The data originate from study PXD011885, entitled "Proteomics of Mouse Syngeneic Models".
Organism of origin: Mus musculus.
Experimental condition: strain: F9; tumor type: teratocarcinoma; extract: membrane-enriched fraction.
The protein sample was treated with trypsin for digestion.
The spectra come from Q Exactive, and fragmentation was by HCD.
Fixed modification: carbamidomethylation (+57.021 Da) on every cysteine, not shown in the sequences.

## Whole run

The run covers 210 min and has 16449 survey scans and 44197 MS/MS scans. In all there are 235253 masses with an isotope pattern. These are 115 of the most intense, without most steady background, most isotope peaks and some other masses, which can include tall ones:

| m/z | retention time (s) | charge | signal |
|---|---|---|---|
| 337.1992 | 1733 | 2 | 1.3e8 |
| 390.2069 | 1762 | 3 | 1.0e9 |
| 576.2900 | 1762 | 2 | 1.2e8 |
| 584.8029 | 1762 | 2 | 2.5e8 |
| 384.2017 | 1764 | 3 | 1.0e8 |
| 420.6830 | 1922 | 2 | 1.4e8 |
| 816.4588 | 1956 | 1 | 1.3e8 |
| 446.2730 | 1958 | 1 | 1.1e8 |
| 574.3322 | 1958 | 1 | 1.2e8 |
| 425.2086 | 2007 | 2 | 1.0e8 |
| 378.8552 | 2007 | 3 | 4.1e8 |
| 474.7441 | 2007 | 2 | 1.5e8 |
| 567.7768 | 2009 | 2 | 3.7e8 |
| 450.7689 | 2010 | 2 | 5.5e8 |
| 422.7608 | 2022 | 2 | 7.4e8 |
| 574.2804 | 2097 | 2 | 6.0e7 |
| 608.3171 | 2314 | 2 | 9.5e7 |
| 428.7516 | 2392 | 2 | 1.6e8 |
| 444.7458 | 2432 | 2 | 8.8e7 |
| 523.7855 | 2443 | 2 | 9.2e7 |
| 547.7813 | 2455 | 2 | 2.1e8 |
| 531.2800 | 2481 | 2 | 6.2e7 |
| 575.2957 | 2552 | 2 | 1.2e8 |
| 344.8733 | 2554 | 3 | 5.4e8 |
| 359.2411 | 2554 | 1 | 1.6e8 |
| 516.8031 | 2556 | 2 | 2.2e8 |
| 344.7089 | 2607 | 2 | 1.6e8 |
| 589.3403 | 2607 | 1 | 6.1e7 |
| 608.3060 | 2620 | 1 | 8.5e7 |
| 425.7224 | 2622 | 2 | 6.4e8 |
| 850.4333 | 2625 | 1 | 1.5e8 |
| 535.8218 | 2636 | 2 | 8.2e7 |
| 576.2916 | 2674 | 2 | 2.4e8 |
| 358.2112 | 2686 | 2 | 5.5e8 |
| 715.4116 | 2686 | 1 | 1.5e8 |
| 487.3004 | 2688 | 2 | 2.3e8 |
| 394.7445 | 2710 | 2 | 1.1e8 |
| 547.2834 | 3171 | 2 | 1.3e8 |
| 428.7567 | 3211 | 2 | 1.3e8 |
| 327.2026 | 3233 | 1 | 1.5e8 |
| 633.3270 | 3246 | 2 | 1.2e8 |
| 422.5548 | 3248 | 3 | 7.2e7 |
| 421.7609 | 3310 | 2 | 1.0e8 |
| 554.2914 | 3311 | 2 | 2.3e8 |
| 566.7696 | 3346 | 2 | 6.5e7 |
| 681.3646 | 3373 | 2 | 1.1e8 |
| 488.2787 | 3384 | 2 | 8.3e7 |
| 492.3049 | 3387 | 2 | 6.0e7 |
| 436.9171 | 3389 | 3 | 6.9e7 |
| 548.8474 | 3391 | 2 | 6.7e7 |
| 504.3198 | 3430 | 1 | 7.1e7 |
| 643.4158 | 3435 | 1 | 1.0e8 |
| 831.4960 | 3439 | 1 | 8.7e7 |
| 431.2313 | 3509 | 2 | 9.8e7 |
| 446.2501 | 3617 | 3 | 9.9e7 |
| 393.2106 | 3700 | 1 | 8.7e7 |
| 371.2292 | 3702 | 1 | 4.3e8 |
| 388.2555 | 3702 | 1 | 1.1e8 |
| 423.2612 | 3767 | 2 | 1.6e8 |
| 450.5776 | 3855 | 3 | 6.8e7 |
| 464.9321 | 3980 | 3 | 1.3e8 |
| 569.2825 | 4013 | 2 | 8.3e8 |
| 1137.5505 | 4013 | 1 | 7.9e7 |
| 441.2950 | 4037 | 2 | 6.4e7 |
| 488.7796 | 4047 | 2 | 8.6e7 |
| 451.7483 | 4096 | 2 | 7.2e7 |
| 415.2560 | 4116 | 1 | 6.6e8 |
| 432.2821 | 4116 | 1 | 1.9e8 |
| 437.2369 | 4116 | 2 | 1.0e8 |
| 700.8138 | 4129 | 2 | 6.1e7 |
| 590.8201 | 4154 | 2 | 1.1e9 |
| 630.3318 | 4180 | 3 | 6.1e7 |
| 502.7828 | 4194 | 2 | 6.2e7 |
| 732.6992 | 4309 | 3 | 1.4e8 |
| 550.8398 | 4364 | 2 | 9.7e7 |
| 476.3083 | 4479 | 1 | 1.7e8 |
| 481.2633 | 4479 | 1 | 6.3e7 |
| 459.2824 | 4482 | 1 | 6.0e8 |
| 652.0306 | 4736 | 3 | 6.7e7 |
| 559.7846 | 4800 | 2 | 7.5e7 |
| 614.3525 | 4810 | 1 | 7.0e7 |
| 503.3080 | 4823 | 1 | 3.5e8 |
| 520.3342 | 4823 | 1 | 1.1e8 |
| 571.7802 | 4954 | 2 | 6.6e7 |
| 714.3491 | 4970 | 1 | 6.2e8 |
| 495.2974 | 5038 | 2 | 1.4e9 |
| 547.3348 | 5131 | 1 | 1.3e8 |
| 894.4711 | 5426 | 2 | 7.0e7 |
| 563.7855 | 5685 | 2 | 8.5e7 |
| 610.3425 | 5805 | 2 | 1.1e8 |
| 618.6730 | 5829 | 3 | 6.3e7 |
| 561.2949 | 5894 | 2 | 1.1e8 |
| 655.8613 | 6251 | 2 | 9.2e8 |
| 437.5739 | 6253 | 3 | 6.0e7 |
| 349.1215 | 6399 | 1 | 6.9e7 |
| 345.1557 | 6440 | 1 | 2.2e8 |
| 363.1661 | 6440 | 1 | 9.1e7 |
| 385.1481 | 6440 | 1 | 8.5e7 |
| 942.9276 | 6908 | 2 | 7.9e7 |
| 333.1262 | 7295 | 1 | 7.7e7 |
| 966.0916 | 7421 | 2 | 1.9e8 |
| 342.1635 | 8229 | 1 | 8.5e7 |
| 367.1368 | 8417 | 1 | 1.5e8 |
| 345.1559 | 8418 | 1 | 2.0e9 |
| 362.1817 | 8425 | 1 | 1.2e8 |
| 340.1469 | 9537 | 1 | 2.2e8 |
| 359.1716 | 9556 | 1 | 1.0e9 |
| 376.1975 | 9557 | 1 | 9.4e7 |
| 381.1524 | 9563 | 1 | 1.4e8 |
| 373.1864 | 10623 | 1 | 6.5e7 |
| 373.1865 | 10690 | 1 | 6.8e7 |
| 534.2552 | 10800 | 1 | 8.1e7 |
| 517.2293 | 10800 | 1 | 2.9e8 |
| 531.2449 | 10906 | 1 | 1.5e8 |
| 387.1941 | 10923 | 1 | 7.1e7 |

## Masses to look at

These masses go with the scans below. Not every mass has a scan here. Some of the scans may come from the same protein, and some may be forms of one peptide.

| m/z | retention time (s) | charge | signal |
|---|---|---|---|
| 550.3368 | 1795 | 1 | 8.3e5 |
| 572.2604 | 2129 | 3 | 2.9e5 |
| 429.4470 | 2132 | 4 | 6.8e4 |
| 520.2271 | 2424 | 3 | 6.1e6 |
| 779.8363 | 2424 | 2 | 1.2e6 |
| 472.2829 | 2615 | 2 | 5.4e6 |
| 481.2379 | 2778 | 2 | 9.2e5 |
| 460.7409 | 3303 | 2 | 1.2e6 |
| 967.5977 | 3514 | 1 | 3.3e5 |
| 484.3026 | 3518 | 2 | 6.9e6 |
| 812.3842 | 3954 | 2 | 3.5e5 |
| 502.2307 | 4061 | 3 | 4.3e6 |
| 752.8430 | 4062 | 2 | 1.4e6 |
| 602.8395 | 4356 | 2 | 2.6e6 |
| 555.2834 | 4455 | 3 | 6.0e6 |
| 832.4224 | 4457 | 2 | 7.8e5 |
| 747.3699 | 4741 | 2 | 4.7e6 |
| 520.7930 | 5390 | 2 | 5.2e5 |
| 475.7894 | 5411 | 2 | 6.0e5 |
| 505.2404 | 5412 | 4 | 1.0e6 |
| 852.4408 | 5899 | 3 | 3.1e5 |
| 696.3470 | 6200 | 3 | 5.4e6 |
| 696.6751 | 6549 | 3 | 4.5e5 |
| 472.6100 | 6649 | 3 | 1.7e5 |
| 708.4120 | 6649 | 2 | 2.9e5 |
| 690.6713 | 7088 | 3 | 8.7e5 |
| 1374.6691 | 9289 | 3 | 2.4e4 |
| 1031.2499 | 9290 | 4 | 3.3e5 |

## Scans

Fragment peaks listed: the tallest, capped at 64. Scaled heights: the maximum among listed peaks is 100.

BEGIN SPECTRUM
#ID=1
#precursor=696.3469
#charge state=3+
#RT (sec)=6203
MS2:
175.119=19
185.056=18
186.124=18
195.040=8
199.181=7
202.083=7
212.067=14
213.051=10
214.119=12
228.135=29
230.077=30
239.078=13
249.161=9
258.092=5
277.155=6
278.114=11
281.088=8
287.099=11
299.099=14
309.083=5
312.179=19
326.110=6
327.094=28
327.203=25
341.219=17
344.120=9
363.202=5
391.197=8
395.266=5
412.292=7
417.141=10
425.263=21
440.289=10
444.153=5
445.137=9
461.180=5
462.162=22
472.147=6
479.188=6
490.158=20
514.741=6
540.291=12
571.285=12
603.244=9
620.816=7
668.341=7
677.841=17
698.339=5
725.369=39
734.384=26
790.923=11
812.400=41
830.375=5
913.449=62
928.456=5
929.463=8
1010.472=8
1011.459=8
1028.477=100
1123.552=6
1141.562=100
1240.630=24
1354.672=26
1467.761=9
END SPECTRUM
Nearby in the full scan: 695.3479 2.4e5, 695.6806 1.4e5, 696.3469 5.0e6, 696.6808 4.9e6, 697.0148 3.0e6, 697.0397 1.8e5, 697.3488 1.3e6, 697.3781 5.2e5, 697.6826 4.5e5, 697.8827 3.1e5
Assignment: DNGGYILNVLDTSGQDIHR (0.99)
Assigned peaks:
ion	m/z
y1	175.12
internal NV-28	186.12
a2	202.08
b2-18	212.07
b2-17	213.05
internal NV	214.12
internal LN	228.14
b2	230.08
internal YI-28	249.16
internal YI	277.16
internal GGY	278.11
b3	287.10
y2	312.18
b4-18	326.11
b4-17	327.09
internal LNV	327.20
internal ILN	341.22
b4	344.12
internal GGYI	391.20
y3	425.26
internal ILNV	440.29
b5-17	490.16
y9^2+	514.74
y4	540.29
y10^2+	571.29
b6-17	603.24
y11^2+	620.82
y12^2+	677.84
y6	725.37
y13^2+	734.38
y14^2+	790.92
y7	812.40
b8-17	830.38
y8	913.45
b9-18	928.46
y9-18	1010.47
y9-17	1011.46
y9	1028.48
y10-18	1123.55
y10	1141.56
y11	1240.63
y12	1354.67
y13	1467.76

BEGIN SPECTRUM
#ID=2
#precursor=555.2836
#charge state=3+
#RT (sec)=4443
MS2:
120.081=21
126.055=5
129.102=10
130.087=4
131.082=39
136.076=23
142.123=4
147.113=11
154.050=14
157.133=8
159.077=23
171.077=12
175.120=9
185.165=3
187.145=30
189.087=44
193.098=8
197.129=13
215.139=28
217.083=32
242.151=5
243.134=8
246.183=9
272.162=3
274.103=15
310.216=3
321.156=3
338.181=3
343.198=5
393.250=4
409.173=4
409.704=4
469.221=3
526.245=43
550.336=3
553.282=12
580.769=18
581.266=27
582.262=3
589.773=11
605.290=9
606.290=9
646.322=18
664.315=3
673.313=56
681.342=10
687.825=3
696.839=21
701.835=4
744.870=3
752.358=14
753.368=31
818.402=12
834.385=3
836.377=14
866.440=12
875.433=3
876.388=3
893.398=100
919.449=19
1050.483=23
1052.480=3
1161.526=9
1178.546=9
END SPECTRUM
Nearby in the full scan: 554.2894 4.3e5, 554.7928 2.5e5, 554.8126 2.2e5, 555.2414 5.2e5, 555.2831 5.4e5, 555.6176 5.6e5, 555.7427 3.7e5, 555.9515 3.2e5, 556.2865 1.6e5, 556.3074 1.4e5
Assignment: SALTIQMTHQCFVK (0.99)
Assigned peaks:
ion	m/z
imm(F)	120.08
y1-18	129.10
y1-17	130.09
a2	131.08
y1	147.11
b2	159.08
y3^2+	197.13
y2	246.18
b3	272.16
internal TIQ	343.20
y3	393.25
y6^2+	409.70
y4	553.28
y9-18^2+	580.77
y9-17^2+	581.27
y9^2+	589.77
y10^2+	646.32
y5-17	664.32
y5	681.34
y11^2+	696.84
y12-17^2+	744.87
y6	818.40
y7	919.45
y8	1050.48
y9-17	1161.53
y9	1178.55
Likely interfering peptide: SEGYFGMYR (2+, m/z 555.24): y1 175.12, b2 217.08, b3 274.10, y2 338.18, y3 469.22, y4 526.25, y5 673.31, y6 836.38, y7 893.40

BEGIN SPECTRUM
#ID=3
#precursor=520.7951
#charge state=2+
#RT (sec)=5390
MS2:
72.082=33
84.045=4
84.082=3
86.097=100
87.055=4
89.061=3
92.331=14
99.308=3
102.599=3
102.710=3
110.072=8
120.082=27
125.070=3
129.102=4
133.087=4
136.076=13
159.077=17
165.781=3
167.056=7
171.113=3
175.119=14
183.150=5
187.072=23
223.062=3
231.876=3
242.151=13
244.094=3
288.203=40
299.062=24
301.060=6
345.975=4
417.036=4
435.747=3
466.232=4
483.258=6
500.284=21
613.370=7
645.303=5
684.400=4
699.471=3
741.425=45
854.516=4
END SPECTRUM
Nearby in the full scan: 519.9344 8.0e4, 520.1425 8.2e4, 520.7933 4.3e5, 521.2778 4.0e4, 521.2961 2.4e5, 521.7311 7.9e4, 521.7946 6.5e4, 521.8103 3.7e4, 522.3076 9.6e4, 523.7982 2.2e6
Assignment: DALGALPDLR (0.99)
Assigned peaks:
ion	m/z
imm(L/I)	86.10
a2	159.08
internal LG	171.11
y1	175.12
b2	187.07
internal ALG	242.15
y2	288.20
y4-17	483.26
y4	500.28
y5	613.37
y6	684.40
y7	741.43
y8	854.52

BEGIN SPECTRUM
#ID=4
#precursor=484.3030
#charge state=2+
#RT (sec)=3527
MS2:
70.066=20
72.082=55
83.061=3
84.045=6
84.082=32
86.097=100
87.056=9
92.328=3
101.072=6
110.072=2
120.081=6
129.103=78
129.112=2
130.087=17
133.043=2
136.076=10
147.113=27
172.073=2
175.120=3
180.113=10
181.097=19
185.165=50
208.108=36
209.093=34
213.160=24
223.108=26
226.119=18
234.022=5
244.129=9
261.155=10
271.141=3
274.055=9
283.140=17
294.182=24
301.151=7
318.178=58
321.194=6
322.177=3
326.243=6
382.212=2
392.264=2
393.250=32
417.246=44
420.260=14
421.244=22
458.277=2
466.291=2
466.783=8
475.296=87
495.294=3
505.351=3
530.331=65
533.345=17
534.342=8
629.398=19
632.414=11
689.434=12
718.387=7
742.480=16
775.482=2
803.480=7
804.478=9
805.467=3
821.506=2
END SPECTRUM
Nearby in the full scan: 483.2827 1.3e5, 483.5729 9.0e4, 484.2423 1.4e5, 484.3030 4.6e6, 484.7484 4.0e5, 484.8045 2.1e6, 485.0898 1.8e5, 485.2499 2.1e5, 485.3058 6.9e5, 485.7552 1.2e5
Assignment: QPLVLVGNK (0.99)
Assigned peaks:
ion	m/z
imm(P)	70.07
imm(V)	72.08
imm(Q-17)	84.05
imm(K-17)	84.08
imm(L/I)	86.10
imm(N)	87.06
a1	101.07
y1-18	129.10
y1-17	130.09
y1	147.11
internal GN	172.07
internal LV-28	185.17
b2-18	208.11
b2-17	209.09
internal LV	213.16
b2	226.12
y2-17	244.13
y2	261.16
internal VGN	271.14
y3-17	301.15
y3	318.18
b3-18	321.19
b3-17	322.18
internal LVL	326.24
y4	417.25
b4-18	420.26
b4-17	421.24
p-18^2+	475.30
y5	530.33
b5-18	533.35
y6	629.40
b6-18	632.41
b7-18	689.43
y7	742.48
b8-18	803.48

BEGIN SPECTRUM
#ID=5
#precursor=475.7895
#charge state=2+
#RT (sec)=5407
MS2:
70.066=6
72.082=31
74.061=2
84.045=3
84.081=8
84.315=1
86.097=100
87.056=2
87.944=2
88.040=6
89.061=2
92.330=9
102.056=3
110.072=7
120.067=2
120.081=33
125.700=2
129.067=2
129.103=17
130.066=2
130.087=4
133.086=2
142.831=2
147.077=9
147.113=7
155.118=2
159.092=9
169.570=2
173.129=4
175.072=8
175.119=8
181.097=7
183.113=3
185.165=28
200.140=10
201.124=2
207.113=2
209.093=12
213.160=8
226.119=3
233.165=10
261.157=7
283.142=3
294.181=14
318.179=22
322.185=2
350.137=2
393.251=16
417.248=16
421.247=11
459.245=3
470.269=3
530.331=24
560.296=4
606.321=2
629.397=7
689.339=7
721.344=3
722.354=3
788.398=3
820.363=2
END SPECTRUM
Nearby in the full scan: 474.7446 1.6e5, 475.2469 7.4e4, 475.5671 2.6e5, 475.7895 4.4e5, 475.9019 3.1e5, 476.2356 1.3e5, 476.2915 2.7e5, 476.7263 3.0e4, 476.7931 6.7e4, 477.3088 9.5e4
Relative to scan 4, this peptide measures about 17.03 Da lighter. Recurring here: scan 4's y1, y2, y3, y4, y5 and y6. Moved by the same mass: that scan's b2 to 209.09.
Assignment: [Gln->pyro-Glu]-QPLVLVGNK (0.99)
Assigned peaks:
ion	m/z
imm(P)	70.07
imm(V)	72.08
a1	84.05
imm(K-17)	84.08
imm(L/I)	86.10
imm(N)	87.06
y1-18	129.10
y1-17	130.09
y1	147.11
a2	181.10
internal LV-28	185.17
b2	209.09
internal LV	213.16
y2	261.16
a3	294.18
y3	318.18
a4	393.25
y4	417.25
b4	421.25
y5	530.33
y6	629.40

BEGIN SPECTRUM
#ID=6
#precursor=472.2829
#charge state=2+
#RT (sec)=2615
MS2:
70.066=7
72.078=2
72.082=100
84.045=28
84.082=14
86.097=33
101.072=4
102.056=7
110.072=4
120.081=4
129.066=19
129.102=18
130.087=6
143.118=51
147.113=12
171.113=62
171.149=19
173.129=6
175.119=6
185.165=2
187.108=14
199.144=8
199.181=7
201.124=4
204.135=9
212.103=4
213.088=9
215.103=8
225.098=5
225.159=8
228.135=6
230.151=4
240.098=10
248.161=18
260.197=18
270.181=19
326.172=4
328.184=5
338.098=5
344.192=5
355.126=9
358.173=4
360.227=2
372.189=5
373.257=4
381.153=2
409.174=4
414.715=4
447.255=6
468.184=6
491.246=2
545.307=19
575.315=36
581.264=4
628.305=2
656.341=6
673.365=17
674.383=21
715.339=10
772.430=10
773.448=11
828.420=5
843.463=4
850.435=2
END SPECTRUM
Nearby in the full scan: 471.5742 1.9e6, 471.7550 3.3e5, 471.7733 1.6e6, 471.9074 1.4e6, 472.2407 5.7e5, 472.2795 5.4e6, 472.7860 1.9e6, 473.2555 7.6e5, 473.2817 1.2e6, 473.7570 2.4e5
Assignment: AVVVGASGVGK (0.99)
Assigned peaks:
ion	m/z
imm(V)	72.08
imm(K-17)	84.08
internal GA-28	101.07
internal GA	129.07
y1-18	129.10
y1-17	130.09
a2	143.12
y1	147.11
b2	171.11
internal VV-28	171.15
y2-17	187.11
internal VV	199.14
y2	204.14
internal VGA	228.14
b3	270.18
y4	360.23
y5	447.26
y7	575.32
y8	674.38
y9	773.45

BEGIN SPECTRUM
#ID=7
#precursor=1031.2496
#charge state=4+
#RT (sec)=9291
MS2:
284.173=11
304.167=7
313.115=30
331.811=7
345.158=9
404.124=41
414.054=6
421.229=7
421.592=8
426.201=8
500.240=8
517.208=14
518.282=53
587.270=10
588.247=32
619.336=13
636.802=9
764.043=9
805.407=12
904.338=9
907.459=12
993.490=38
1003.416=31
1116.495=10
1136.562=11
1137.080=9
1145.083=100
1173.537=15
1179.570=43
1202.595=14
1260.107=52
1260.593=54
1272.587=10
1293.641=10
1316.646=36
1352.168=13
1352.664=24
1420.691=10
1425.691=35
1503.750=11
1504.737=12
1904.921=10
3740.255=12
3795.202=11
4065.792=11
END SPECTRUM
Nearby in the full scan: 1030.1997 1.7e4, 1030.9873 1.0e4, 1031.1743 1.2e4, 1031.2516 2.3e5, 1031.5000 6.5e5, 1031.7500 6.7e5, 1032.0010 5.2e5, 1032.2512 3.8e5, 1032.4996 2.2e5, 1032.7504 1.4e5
Assignment: DQCLASGDGVLGVFALDDPSSLDQLQQIWSTWTPHHK (0.99)
Assigned peaks:
ion	m/z
y2	284.17
internal GVF	304.17
internal CLA	345.16
b3	404.12
y3	421.23
b4	517.21
y4	518.28
b5	588.25
y5	619.34
y6	805.41
b9	904.34
y8	993.49
b10	1003.42
b11	1116.50
y19-17^2+	1136.56
y19^2+	1145.08
b12	1173.54
y9	1179.57
y20^2+	1202.60
y21^2+	1260.11
b13	1272.59
y35^3+	1293.64
y22^2+	1316.65
y23^2+	1352.17
y23^2+ isotope	1352.66
y11	1420.69
y24^2+	1425.69
y26^2+	1503.75
y15	1904.92

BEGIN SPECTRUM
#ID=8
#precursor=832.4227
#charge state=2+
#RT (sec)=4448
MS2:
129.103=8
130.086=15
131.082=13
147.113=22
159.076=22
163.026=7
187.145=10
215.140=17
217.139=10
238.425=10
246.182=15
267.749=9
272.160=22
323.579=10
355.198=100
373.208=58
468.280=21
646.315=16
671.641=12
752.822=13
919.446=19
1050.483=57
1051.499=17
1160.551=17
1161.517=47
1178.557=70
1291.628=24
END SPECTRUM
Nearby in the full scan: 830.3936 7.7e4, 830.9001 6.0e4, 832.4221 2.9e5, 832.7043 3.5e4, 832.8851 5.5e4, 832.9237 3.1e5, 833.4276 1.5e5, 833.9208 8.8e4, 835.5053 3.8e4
Same neutral mass as scan 2, in a different charge state and at about the same time. The peaks in common include that scan's b2, b3, y1, y2, y7, y8, y9 and y10^2+.
Assignment: SALTIQMTHQCFVK (0.99)
Assigned peaks:
ion	m/z
y1-18	129.10
y1-17	130.09
a2	131.08
y1	147.11
b2	159.08
internal LT-28	187.15
internal LT	215.14
y2	246.18
b3	272.16
b4-18	355.20
b4	373.21
b5-18	468.28
y10^2+	646.32
y7	919.45
y8	1050.48
y9-17	1161.52
y9	1178.56
y10	1291.63

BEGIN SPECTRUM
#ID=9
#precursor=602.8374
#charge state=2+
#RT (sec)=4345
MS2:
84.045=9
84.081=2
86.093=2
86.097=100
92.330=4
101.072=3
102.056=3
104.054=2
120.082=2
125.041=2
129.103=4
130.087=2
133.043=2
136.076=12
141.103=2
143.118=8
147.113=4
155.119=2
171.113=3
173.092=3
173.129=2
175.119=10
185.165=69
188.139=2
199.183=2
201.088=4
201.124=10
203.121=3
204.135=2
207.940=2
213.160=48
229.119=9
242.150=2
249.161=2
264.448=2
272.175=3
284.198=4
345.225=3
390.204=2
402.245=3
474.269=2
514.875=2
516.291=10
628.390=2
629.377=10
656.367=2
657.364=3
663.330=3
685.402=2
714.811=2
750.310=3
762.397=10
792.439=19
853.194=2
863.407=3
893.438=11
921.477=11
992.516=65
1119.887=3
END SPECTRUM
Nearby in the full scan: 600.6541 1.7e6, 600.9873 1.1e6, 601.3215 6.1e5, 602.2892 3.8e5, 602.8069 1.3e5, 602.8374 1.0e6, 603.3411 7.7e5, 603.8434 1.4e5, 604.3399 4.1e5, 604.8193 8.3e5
Assignment: IVAEYLNGAVR (0.90)
Assigned peaks:
ion	m/z
imm(E-18)	84.05
imm(L/I)	86.10
imm(E)	102.06
imm(Y)	136.08
internal VA-28	143.12
internal VA	171.11
internal AE-28	173.09
y1	175.12
a2	185.17
internal AE	201.09
b2	213.16
b3	284.20
y3	345.23
y4	402.25
y5	516.29
y6	629.38
y7	792.44
y8	921.48
y9	992.52

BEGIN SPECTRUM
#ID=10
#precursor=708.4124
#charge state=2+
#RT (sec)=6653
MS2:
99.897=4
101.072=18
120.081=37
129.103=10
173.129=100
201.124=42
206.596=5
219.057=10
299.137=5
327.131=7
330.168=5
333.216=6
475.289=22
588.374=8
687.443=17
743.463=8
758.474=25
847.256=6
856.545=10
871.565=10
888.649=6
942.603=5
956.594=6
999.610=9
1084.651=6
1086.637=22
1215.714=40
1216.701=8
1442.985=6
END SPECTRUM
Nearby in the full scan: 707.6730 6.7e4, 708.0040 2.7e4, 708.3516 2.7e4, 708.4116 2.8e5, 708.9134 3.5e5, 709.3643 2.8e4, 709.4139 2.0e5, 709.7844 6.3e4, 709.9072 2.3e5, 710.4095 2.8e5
Assignment: TVESGALAVLSQLK (0.99)
Assigned peaks:
ion	m/z
imm(Q)	101.07
y1-18	129.10
a2	173.13
b2	201.12
b3	330.17
y4	475.29
y5	588.37
y6	687.44
y7	758.47
y8	871.57
y9	942.60

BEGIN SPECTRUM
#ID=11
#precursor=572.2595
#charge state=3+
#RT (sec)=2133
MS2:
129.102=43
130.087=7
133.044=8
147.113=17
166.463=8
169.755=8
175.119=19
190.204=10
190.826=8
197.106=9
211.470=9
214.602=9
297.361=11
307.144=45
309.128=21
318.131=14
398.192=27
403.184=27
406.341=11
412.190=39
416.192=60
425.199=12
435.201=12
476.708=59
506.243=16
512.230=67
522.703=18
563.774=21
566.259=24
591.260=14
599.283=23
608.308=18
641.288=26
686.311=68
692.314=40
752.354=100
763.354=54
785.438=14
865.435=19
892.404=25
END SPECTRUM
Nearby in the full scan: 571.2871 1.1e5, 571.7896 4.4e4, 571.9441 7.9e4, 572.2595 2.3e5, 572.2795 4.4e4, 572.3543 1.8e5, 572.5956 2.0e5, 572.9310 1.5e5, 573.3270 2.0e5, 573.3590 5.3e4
Assignment: RSPEESHEAWAQCK (0.99)
Assigned peaks:
ion	m/z
y1-18	129.10
y1-17	130.09
imm(C(cam))	133.04
y1	147.11
y2	307.14
b7-18^2+	403.18
b7^2+	412.19
y3	435.20
b8^2+	476.71
y4	506.24
b9^2+	512.23
p-18^3+	566.26
b5	599.28
b6	686.31
y5	692.31
y6	763.35
y7	892.40

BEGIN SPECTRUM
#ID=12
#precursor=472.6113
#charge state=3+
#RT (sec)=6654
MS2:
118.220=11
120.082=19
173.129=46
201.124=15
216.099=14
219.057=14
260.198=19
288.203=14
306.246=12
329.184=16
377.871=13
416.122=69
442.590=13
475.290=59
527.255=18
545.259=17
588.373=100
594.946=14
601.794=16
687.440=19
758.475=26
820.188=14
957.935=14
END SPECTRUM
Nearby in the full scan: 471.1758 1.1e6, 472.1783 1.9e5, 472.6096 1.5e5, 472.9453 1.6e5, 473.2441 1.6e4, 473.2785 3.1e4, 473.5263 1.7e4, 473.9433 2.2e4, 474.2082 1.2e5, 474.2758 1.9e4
Same neutral mass as scan 10, in a different charge state and at about the same time. The peaks in common include that scan's b2, y4, y5, y6 and y7.
Assignment: TVESGALAVLSQLK (0.99)
Assigned peaks:
ion	m/z
a2	173.13
b2	201.12
internal SQ	216.10
y2	260.20
internal LSQ	329.18
y4	475.29
b6	545.26
y5	588.37
y6	687.44
y7	758.48

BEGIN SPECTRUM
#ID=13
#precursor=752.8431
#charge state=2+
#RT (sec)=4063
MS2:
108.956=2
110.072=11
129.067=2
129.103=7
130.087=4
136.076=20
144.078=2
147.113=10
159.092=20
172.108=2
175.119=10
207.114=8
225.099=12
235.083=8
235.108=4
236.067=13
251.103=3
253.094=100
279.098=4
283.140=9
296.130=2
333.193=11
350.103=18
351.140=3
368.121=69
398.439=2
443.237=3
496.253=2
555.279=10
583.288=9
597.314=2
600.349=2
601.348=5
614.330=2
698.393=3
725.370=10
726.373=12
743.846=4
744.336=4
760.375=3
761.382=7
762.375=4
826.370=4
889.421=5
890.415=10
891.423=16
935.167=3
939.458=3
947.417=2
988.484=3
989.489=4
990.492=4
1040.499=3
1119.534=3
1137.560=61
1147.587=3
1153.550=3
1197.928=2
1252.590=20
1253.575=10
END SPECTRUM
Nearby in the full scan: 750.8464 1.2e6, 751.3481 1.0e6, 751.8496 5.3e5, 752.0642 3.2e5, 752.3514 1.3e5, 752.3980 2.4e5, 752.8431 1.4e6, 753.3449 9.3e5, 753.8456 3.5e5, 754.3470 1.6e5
Assignment: DHDPTIQDSYWK (0.99)
Assigned peaks:
ion	m/z
imm(H)	110.07
y1-18	129.10
y1-17	130.09
imm(Y)	136.08
y1	147.11
imm(W)	159.09
a2	225.10
b2-18	235.08
internal SY	251.10
b2	253.09
y2	333.19
b3	368.12
y3	496.25
internal PTIQD	555.28
y4	583.29
y6	826.37
y7	939.46
y8	1040.50
y9	1137.56
y10	1252.59

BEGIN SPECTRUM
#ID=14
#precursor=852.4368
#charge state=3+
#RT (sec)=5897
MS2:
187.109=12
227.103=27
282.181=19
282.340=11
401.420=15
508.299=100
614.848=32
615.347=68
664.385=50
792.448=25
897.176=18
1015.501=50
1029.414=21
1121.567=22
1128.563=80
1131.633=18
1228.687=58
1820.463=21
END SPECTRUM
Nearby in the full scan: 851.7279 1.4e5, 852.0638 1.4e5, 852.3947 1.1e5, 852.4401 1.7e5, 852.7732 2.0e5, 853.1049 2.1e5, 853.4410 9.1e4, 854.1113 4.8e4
Assignment: VSLPEPDSIACASPPELQGVPVHR (0.90)
Assigned peaks:
ion	m/z
b2	187.11
internal PE	227.10
b3-18	282.18
y4	508.30
y11^2+	614.85
y6	664.39
y7	792.45
y19^2+	1015.50
y21^2+	1128.56
y10	1131.63
y11	1228.69

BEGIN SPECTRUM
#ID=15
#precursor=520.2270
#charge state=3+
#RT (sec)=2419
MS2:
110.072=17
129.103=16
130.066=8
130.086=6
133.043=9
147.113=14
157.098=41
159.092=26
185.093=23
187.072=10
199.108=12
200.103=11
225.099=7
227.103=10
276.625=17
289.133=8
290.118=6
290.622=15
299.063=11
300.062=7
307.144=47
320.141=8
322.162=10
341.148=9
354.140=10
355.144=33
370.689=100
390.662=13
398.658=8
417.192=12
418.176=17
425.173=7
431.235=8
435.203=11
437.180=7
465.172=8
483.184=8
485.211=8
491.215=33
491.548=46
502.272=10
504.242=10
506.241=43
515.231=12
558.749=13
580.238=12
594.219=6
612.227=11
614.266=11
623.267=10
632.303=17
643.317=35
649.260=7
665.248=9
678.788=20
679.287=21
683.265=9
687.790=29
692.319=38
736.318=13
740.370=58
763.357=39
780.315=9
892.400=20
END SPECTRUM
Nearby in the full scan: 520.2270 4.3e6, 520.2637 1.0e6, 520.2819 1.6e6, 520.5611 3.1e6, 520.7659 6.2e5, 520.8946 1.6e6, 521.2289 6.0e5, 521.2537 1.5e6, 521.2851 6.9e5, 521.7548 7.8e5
Relative to scan 11, this peptide measures about 156.10 Da lighter. Shared peaks include scan 11's y1, y2, y3, y4, y5, y6 and y7. Moved by the same mass, divided by the ion's charge: that scan's b8^2+ to 398.66 (b7^2+ here).
Assignment: SPEESHEAWAQCK (0.99)
Assigned peaks:
ion	m/z
imm(H)	110.07
y1-18	129.10
y1-17	130.09
imm(C(cam))	133.04
y1	147.11
a2	157.10
imm(W)	159.09
b2	185.09
internal PE-28	199.11
internal AQ	200.10
internal SH	225.10
internal PE	227.10
y2-18	289.13
y2-17	290.12
y2	307.14
internal ESH	354.14
b7^2+	398.66
y3-18	417.19
y3-17	418.18
y3	435.20
internal EESH	483.18
y12^3+	491.22
y12^3+ isotope	491.55
y4	506.24
y8^2+	515.23
y9^2+	558.75
internal PEESH	580.24
y10-18^2+	614.27
y10^2+	623.27
b6-18	649.26
y11-18^2+	678.79
y11-18^2+ isotope	679.29
y11^2+	687.79
y5	692.32
y12^2+	736.32
y6	763.36
y7	892.40

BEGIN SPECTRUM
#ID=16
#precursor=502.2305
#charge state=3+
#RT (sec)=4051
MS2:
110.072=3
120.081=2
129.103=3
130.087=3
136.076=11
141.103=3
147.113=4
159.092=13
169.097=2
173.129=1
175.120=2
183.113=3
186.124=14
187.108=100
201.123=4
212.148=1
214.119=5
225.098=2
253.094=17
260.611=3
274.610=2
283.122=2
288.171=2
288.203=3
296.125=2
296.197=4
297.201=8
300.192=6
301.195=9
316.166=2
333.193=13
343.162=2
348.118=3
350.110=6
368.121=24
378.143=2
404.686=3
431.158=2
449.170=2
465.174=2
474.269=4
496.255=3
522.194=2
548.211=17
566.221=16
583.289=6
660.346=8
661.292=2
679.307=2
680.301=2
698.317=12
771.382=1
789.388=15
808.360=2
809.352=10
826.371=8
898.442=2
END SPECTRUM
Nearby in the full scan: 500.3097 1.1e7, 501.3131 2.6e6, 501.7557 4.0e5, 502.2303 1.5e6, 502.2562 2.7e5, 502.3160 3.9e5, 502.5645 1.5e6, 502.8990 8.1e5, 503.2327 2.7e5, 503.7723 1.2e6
The same neutral mass as scan 13, in a different charge state and at about the same time. The peaks in common include scan 13's b2, b3, y1, y2, y3, y4 and y6.
Assignment: DHDPTIQDSYWK (0.99)
Assigned peaks:
ion	m/z
imm(H)	110.07
y1-18	129.10
y1-17	130.09
imm(Y)	136.08
y1	147.11
imm(W)	159.09
a2	225.10
b2	253.09
b5-18^2+	274.61
y2-17	316.17
y2	333.19
b3-18	350.11
b3	368.12
y6-18^2+	404.69
b4	465.17
y3	496.26
b5-18	548.21
b5	566.22
y4	583.29
b6-18	661.29
b6	679.31
y5-18	680.30
y5	698.32
y6-18	808.36
y6-17	809.35
y6	826.37

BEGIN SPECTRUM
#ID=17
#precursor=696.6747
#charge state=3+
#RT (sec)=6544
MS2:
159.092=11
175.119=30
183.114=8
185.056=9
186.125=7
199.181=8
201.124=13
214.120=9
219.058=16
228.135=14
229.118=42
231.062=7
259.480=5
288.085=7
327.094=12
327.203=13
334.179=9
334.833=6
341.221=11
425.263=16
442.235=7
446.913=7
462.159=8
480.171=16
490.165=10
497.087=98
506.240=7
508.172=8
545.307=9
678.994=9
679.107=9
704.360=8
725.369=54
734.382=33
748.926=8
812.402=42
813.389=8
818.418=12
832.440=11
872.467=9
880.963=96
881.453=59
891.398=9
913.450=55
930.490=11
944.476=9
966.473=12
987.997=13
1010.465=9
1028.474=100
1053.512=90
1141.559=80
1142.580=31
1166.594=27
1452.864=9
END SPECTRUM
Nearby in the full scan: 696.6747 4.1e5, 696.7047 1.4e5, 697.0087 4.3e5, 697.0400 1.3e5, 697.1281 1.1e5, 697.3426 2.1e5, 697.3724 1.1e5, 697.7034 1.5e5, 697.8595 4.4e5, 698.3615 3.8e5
Relative to scan 1, this peptide measures about 0.98 Da heavier. The peaks in common include that scan's y1, y3, y6, y7, y8, y9, y10 and y13^2+. Shifted by that mass: scan 1's b2 to 231.06, b3 to 288.09.
Assignment: DN[Deamidated]GGYILNVLDTSGQDIHR (0.98)
Assigned peaks:
ion	m/z
y1	175.12
b2	231.06
b3	288.09
b4-18	327.09
internal LNV	327.20
internal GYI	334.18
internal ILN	341.22
y3	425.26
a5	480.17
b5	508.17
y6	725.37
y13^2+	734.38
y7	812.40
y8	913.45
y9-18	1010.47
y9	1028.47
y10	1141.56

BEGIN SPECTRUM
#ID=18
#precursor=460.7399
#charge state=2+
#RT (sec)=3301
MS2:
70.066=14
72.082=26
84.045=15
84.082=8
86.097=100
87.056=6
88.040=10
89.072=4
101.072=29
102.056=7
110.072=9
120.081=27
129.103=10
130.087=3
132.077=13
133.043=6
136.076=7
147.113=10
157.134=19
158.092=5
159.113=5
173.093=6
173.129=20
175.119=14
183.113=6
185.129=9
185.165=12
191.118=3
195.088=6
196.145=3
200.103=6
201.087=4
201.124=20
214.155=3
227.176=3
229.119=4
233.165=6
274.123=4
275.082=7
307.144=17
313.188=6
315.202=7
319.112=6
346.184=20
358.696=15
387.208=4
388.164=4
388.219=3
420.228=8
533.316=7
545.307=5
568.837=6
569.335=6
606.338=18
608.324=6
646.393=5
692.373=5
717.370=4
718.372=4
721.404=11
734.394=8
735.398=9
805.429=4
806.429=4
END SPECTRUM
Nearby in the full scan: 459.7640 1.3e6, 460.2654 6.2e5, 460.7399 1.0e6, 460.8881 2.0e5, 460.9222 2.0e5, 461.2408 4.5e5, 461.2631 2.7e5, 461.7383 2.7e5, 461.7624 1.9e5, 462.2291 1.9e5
Assignment: NCLLICK (0.90)
Assigned peaks:
ion	m/z
imm(K-17)	84.08
imm(L/I)	86.10
a1	87.06
y1-18	129.10
y1-17	130.09
imm(C(cam))	133.04
y1	147.11
b2	275.08
y2	307.14
internal CLL	387.21
b3	388.16
y3	420.23
y4	533.32
y5	646.39
y6	806.43

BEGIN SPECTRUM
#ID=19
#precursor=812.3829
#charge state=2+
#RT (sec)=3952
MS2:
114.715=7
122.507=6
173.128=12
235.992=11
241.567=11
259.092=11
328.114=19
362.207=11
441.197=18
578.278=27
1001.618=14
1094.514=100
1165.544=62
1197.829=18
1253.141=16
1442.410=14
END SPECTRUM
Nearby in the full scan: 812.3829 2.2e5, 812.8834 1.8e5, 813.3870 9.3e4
Assignment: EESLAGCSLVESQSK (0.90)
Assigned peaks:
ion	m/z
b2	259.09
b3-18	328.11
y3	362.21
b4-18	441.20
y5	578.28
y10	1094.51
y11	1165.54

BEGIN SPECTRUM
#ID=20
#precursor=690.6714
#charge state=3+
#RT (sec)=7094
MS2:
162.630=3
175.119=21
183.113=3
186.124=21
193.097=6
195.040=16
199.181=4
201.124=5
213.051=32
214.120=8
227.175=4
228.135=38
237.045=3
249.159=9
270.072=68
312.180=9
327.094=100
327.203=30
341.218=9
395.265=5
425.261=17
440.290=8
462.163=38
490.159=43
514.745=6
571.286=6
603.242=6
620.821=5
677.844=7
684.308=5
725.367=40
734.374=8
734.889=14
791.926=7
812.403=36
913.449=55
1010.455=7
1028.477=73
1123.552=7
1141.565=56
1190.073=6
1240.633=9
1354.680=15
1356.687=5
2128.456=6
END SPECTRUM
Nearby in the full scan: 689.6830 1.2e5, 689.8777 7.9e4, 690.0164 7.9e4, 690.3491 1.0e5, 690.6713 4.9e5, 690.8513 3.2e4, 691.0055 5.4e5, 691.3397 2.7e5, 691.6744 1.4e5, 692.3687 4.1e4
Compared with scan 1, the neutral mass is about 17.03 Da lighter. Recurring here: scan 1's y9, y9^2+, y10, y10^2+, y11, y11^2+, y12 and y12^2+. Moved by the same mass: scan 1's b2 to 213.05, b3 to 270.07, b4 to 327.09.
Assignment: DN[Ammonia-loss]GGYILNVLDTSGQDIHR (0.75)
Assigned peaks:
ion	m/z
y1	175.12
internal NV-28	186.12
b2-18	195.04
internal IL-28	199.18
b2	213.05
internal NV	214.12
internal IL	227.18
internal LN	228.14
b3	270.07
y2	312.18
b4	327.09
internal LNV	327.20
internal ILN	341.22
y3	425.26
internal ILNV	440.29
a5	462.16
b5	490.16
y9^2+	514.75
y10^2+	571.29
b6	603.24
y11^2+	620.82
y12^2+	677.84
y6	725.37
y7	812.40
y8	913.45
y9	1028.48
y10-18	1123.55
y10	1141.57
y11	1240.63
y12	1354.68

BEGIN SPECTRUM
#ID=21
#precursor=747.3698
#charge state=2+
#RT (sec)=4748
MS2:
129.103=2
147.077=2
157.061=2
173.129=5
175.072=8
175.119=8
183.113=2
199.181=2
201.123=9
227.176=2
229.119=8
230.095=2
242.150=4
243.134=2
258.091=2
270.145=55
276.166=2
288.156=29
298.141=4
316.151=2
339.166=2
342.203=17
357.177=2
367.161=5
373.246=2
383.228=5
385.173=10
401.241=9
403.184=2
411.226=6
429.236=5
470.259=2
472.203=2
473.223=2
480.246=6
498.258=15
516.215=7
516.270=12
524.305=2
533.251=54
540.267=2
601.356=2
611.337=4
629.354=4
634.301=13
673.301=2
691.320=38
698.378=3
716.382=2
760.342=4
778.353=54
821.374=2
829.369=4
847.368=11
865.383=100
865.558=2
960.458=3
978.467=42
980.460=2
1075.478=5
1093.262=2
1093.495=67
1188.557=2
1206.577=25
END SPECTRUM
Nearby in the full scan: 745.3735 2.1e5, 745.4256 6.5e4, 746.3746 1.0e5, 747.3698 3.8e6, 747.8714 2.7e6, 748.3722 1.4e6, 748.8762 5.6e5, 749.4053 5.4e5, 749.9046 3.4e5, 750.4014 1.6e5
Assignment: SSILDLSSGTPCTR (0.99)
Assigned peaks:
ion	m/z
a2	147.08
b2-18	157.06
internal SI-28	173.13
b2	175.07
y1	175.12
internal SI-18	183.11
internal IL-28	199.18
internal SI	201.12
internal IL	227.18
internal LD	229.12
internal PC-28	230.10
internal PC	258.09
b3-18	270.15
y2	276.17
b3	288.16
internal DLS-18	298.14
internal DLS	316.15
internal ILD	342.20
a4	373.25
b4-18	383.23
b4	401.24
internal DLSS	403.18
internal SILD	429.24
b5-18	498.26
b5	516.27
y4	533.25
a6	601.36
b6-18	611.34
b6	629.35
y5	634.30
y6	691.32
b7-18	698.38
b7	716.38
y7-18	760.34
y7	778.35
y8-18	847.37
y8	865.38
y9-18	960.46
y9	978.47
y10-18	1075.48
y10	1093.50
y11	1206.58

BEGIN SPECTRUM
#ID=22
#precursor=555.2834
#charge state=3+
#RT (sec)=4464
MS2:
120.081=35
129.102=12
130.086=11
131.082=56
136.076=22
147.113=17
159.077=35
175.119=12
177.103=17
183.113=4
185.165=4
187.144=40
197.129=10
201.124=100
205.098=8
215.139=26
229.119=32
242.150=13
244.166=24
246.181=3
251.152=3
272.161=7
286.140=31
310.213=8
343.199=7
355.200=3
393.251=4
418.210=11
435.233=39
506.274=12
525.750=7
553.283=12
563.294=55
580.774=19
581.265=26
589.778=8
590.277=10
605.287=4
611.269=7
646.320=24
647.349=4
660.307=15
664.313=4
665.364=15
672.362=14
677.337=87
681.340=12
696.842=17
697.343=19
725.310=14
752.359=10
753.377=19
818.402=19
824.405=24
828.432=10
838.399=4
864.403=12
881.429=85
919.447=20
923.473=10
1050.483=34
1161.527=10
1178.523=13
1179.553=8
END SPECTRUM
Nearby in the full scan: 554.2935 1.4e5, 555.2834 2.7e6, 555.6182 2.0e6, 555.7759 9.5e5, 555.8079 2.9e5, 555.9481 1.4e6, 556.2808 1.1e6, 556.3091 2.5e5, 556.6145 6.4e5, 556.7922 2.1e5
Same precursor as scan 2 and at about the same time. Shared peaks include that scan's y4, y5, y6, y7, y8, y9^2+, y10^2+ and y11^2+.
Assignment: SALTIQMTHQCFVK (0.99)
Assigned peaks:
ion	m/z
imm(F)	120.08
y1-18	129.10
y1-17	130.09
a2	131.08
y1	147.11
b2	159.08
y3^2+	197.13
a3	244.17
y2	246.18
b3	272.16
internal TIQ	343.20
b4-18	355.20
y3	393.25
y8^2+	525.75
y4	553.28
y9-18^2+	580.77
y9-17^2+	581.27
y9^2+	589.78
y9^2+ isotope	590.28
y10^2+	646.32
y5-17	664.31
y5	681.34
y11^2+	696.84
y11^2+ isotope	697.34
y12^2+	753.38
y6	818.40
b8-18	828.43
y7	919.45
y8	1050.48
y9-17	1161.53
Likely interfering peptide: DLGFNGAPYR (2+, m/z 555.27): y1 175.12, b2 229.12, b3 286.14, y3 435.23, y4 506.27, y5 563.29, y6 677.34, y7 824.41, y8 881.43

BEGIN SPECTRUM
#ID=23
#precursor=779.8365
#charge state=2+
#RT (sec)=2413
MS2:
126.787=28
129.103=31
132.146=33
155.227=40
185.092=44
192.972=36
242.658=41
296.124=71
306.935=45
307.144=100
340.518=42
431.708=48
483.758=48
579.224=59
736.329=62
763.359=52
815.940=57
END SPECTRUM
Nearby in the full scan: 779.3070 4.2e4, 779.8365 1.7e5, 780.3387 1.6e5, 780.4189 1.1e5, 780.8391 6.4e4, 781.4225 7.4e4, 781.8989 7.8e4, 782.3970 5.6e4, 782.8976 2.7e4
The same neutral mass as scan 15, at another charge and at about the same time. The peaks in common include scan 15's b2, y2, y6 and y12^2+.
Assignment: SPEESHEAWAQCK (0.90)
Assigned peaks:
ion	m/z
y1-18	129.10
b2	185.09
b3-18	296.12
y2	307.14
y12^2+	736.33
y6	763.36

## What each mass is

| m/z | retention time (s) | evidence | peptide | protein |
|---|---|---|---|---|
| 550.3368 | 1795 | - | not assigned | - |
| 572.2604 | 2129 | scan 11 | RSPEESHEAWAQCK | Eras |
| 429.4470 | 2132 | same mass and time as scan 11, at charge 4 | RSPEESHEAWAQCK | Eras |
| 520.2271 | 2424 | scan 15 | SPEESHEAWAQCK | Eras |
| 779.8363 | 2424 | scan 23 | SPEESHEAWAQCK | Eras |
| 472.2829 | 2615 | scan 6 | AVVVGASGVGK | Eras |
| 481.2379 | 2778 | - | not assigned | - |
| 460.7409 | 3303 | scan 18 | NCLLICK | Pip4p2 (or a close relative) |
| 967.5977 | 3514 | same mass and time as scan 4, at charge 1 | QPLVLVGNK | Eras |
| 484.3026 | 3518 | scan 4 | QPLVLVGNK | Eras |
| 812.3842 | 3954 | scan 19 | EESLAGCSLVESQSK | Islr2 |
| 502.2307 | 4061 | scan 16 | DHDPTIQDSYWK | Eras |
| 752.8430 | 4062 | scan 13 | DHDPTIQDSYWK | Eras |
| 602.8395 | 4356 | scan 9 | IVAEYLNGAVR | Mrpl43 |
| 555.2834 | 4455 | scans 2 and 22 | SALTIQMTHQCFVK | Eras |
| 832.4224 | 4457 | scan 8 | SALTIQMTHQCFVK | Eras |
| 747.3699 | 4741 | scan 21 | SSILDLSSGTPCTR | Eras |
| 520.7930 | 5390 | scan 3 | DALGALPDLR | Islr2 |
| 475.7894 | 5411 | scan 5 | [Gln->pyro-Glu]-QPLVLVGNK | Eras |
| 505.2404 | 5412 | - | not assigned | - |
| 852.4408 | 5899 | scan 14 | VSLPEPDSIACASPPELQGVPVHR | Islr2 |
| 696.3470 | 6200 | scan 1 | DNGGYILNVLDTSGQDIHR | Eras |
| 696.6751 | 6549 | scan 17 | DN[Deamidated]GGYILNVLDTSGQDIHR | Eras |
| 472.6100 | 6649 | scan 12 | TVESGALAVLSQLK | Islr2 |
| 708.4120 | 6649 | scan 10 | TVESGALAVLSQLK | Islr2 |
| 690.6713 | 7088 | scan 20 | DN[Ammonia-loss]GGYILNVLDTSGQDIHR (uncertain) | Eras, if the peptide is right |
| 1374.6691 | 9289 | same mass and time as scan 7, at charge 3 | DQCLASGDGVLGVFALDDPSSLDQLQQIWSTWTPHHK | Eras |
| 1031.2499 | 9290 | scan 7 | DQCLASGDGVLGVFALDDPSSLDQLQQIWSTWTPHHK | Eras |

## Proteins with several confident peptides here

- Scans 1, 2, 4, 5, 6, 7, 8, 11, 13, 15, 16, 17, 21, 22 and 23: 9 peptides of GTPase ERas (Eras, Q7TN89). These scans cover residues 7-33, 44-80, 85-103 and 107-152 of its 227 residues. Scan 20 may belong here too.
- Scans 3, 10, 12, 14 and 19: 4 peptides of Immunoglobulin superfamily containing leucine-rich repeat protein 2 (Islr2, Q5RKR3). These scans cover residues 89-102, 141-150, 201-224 and 693-707 of its 745 residues.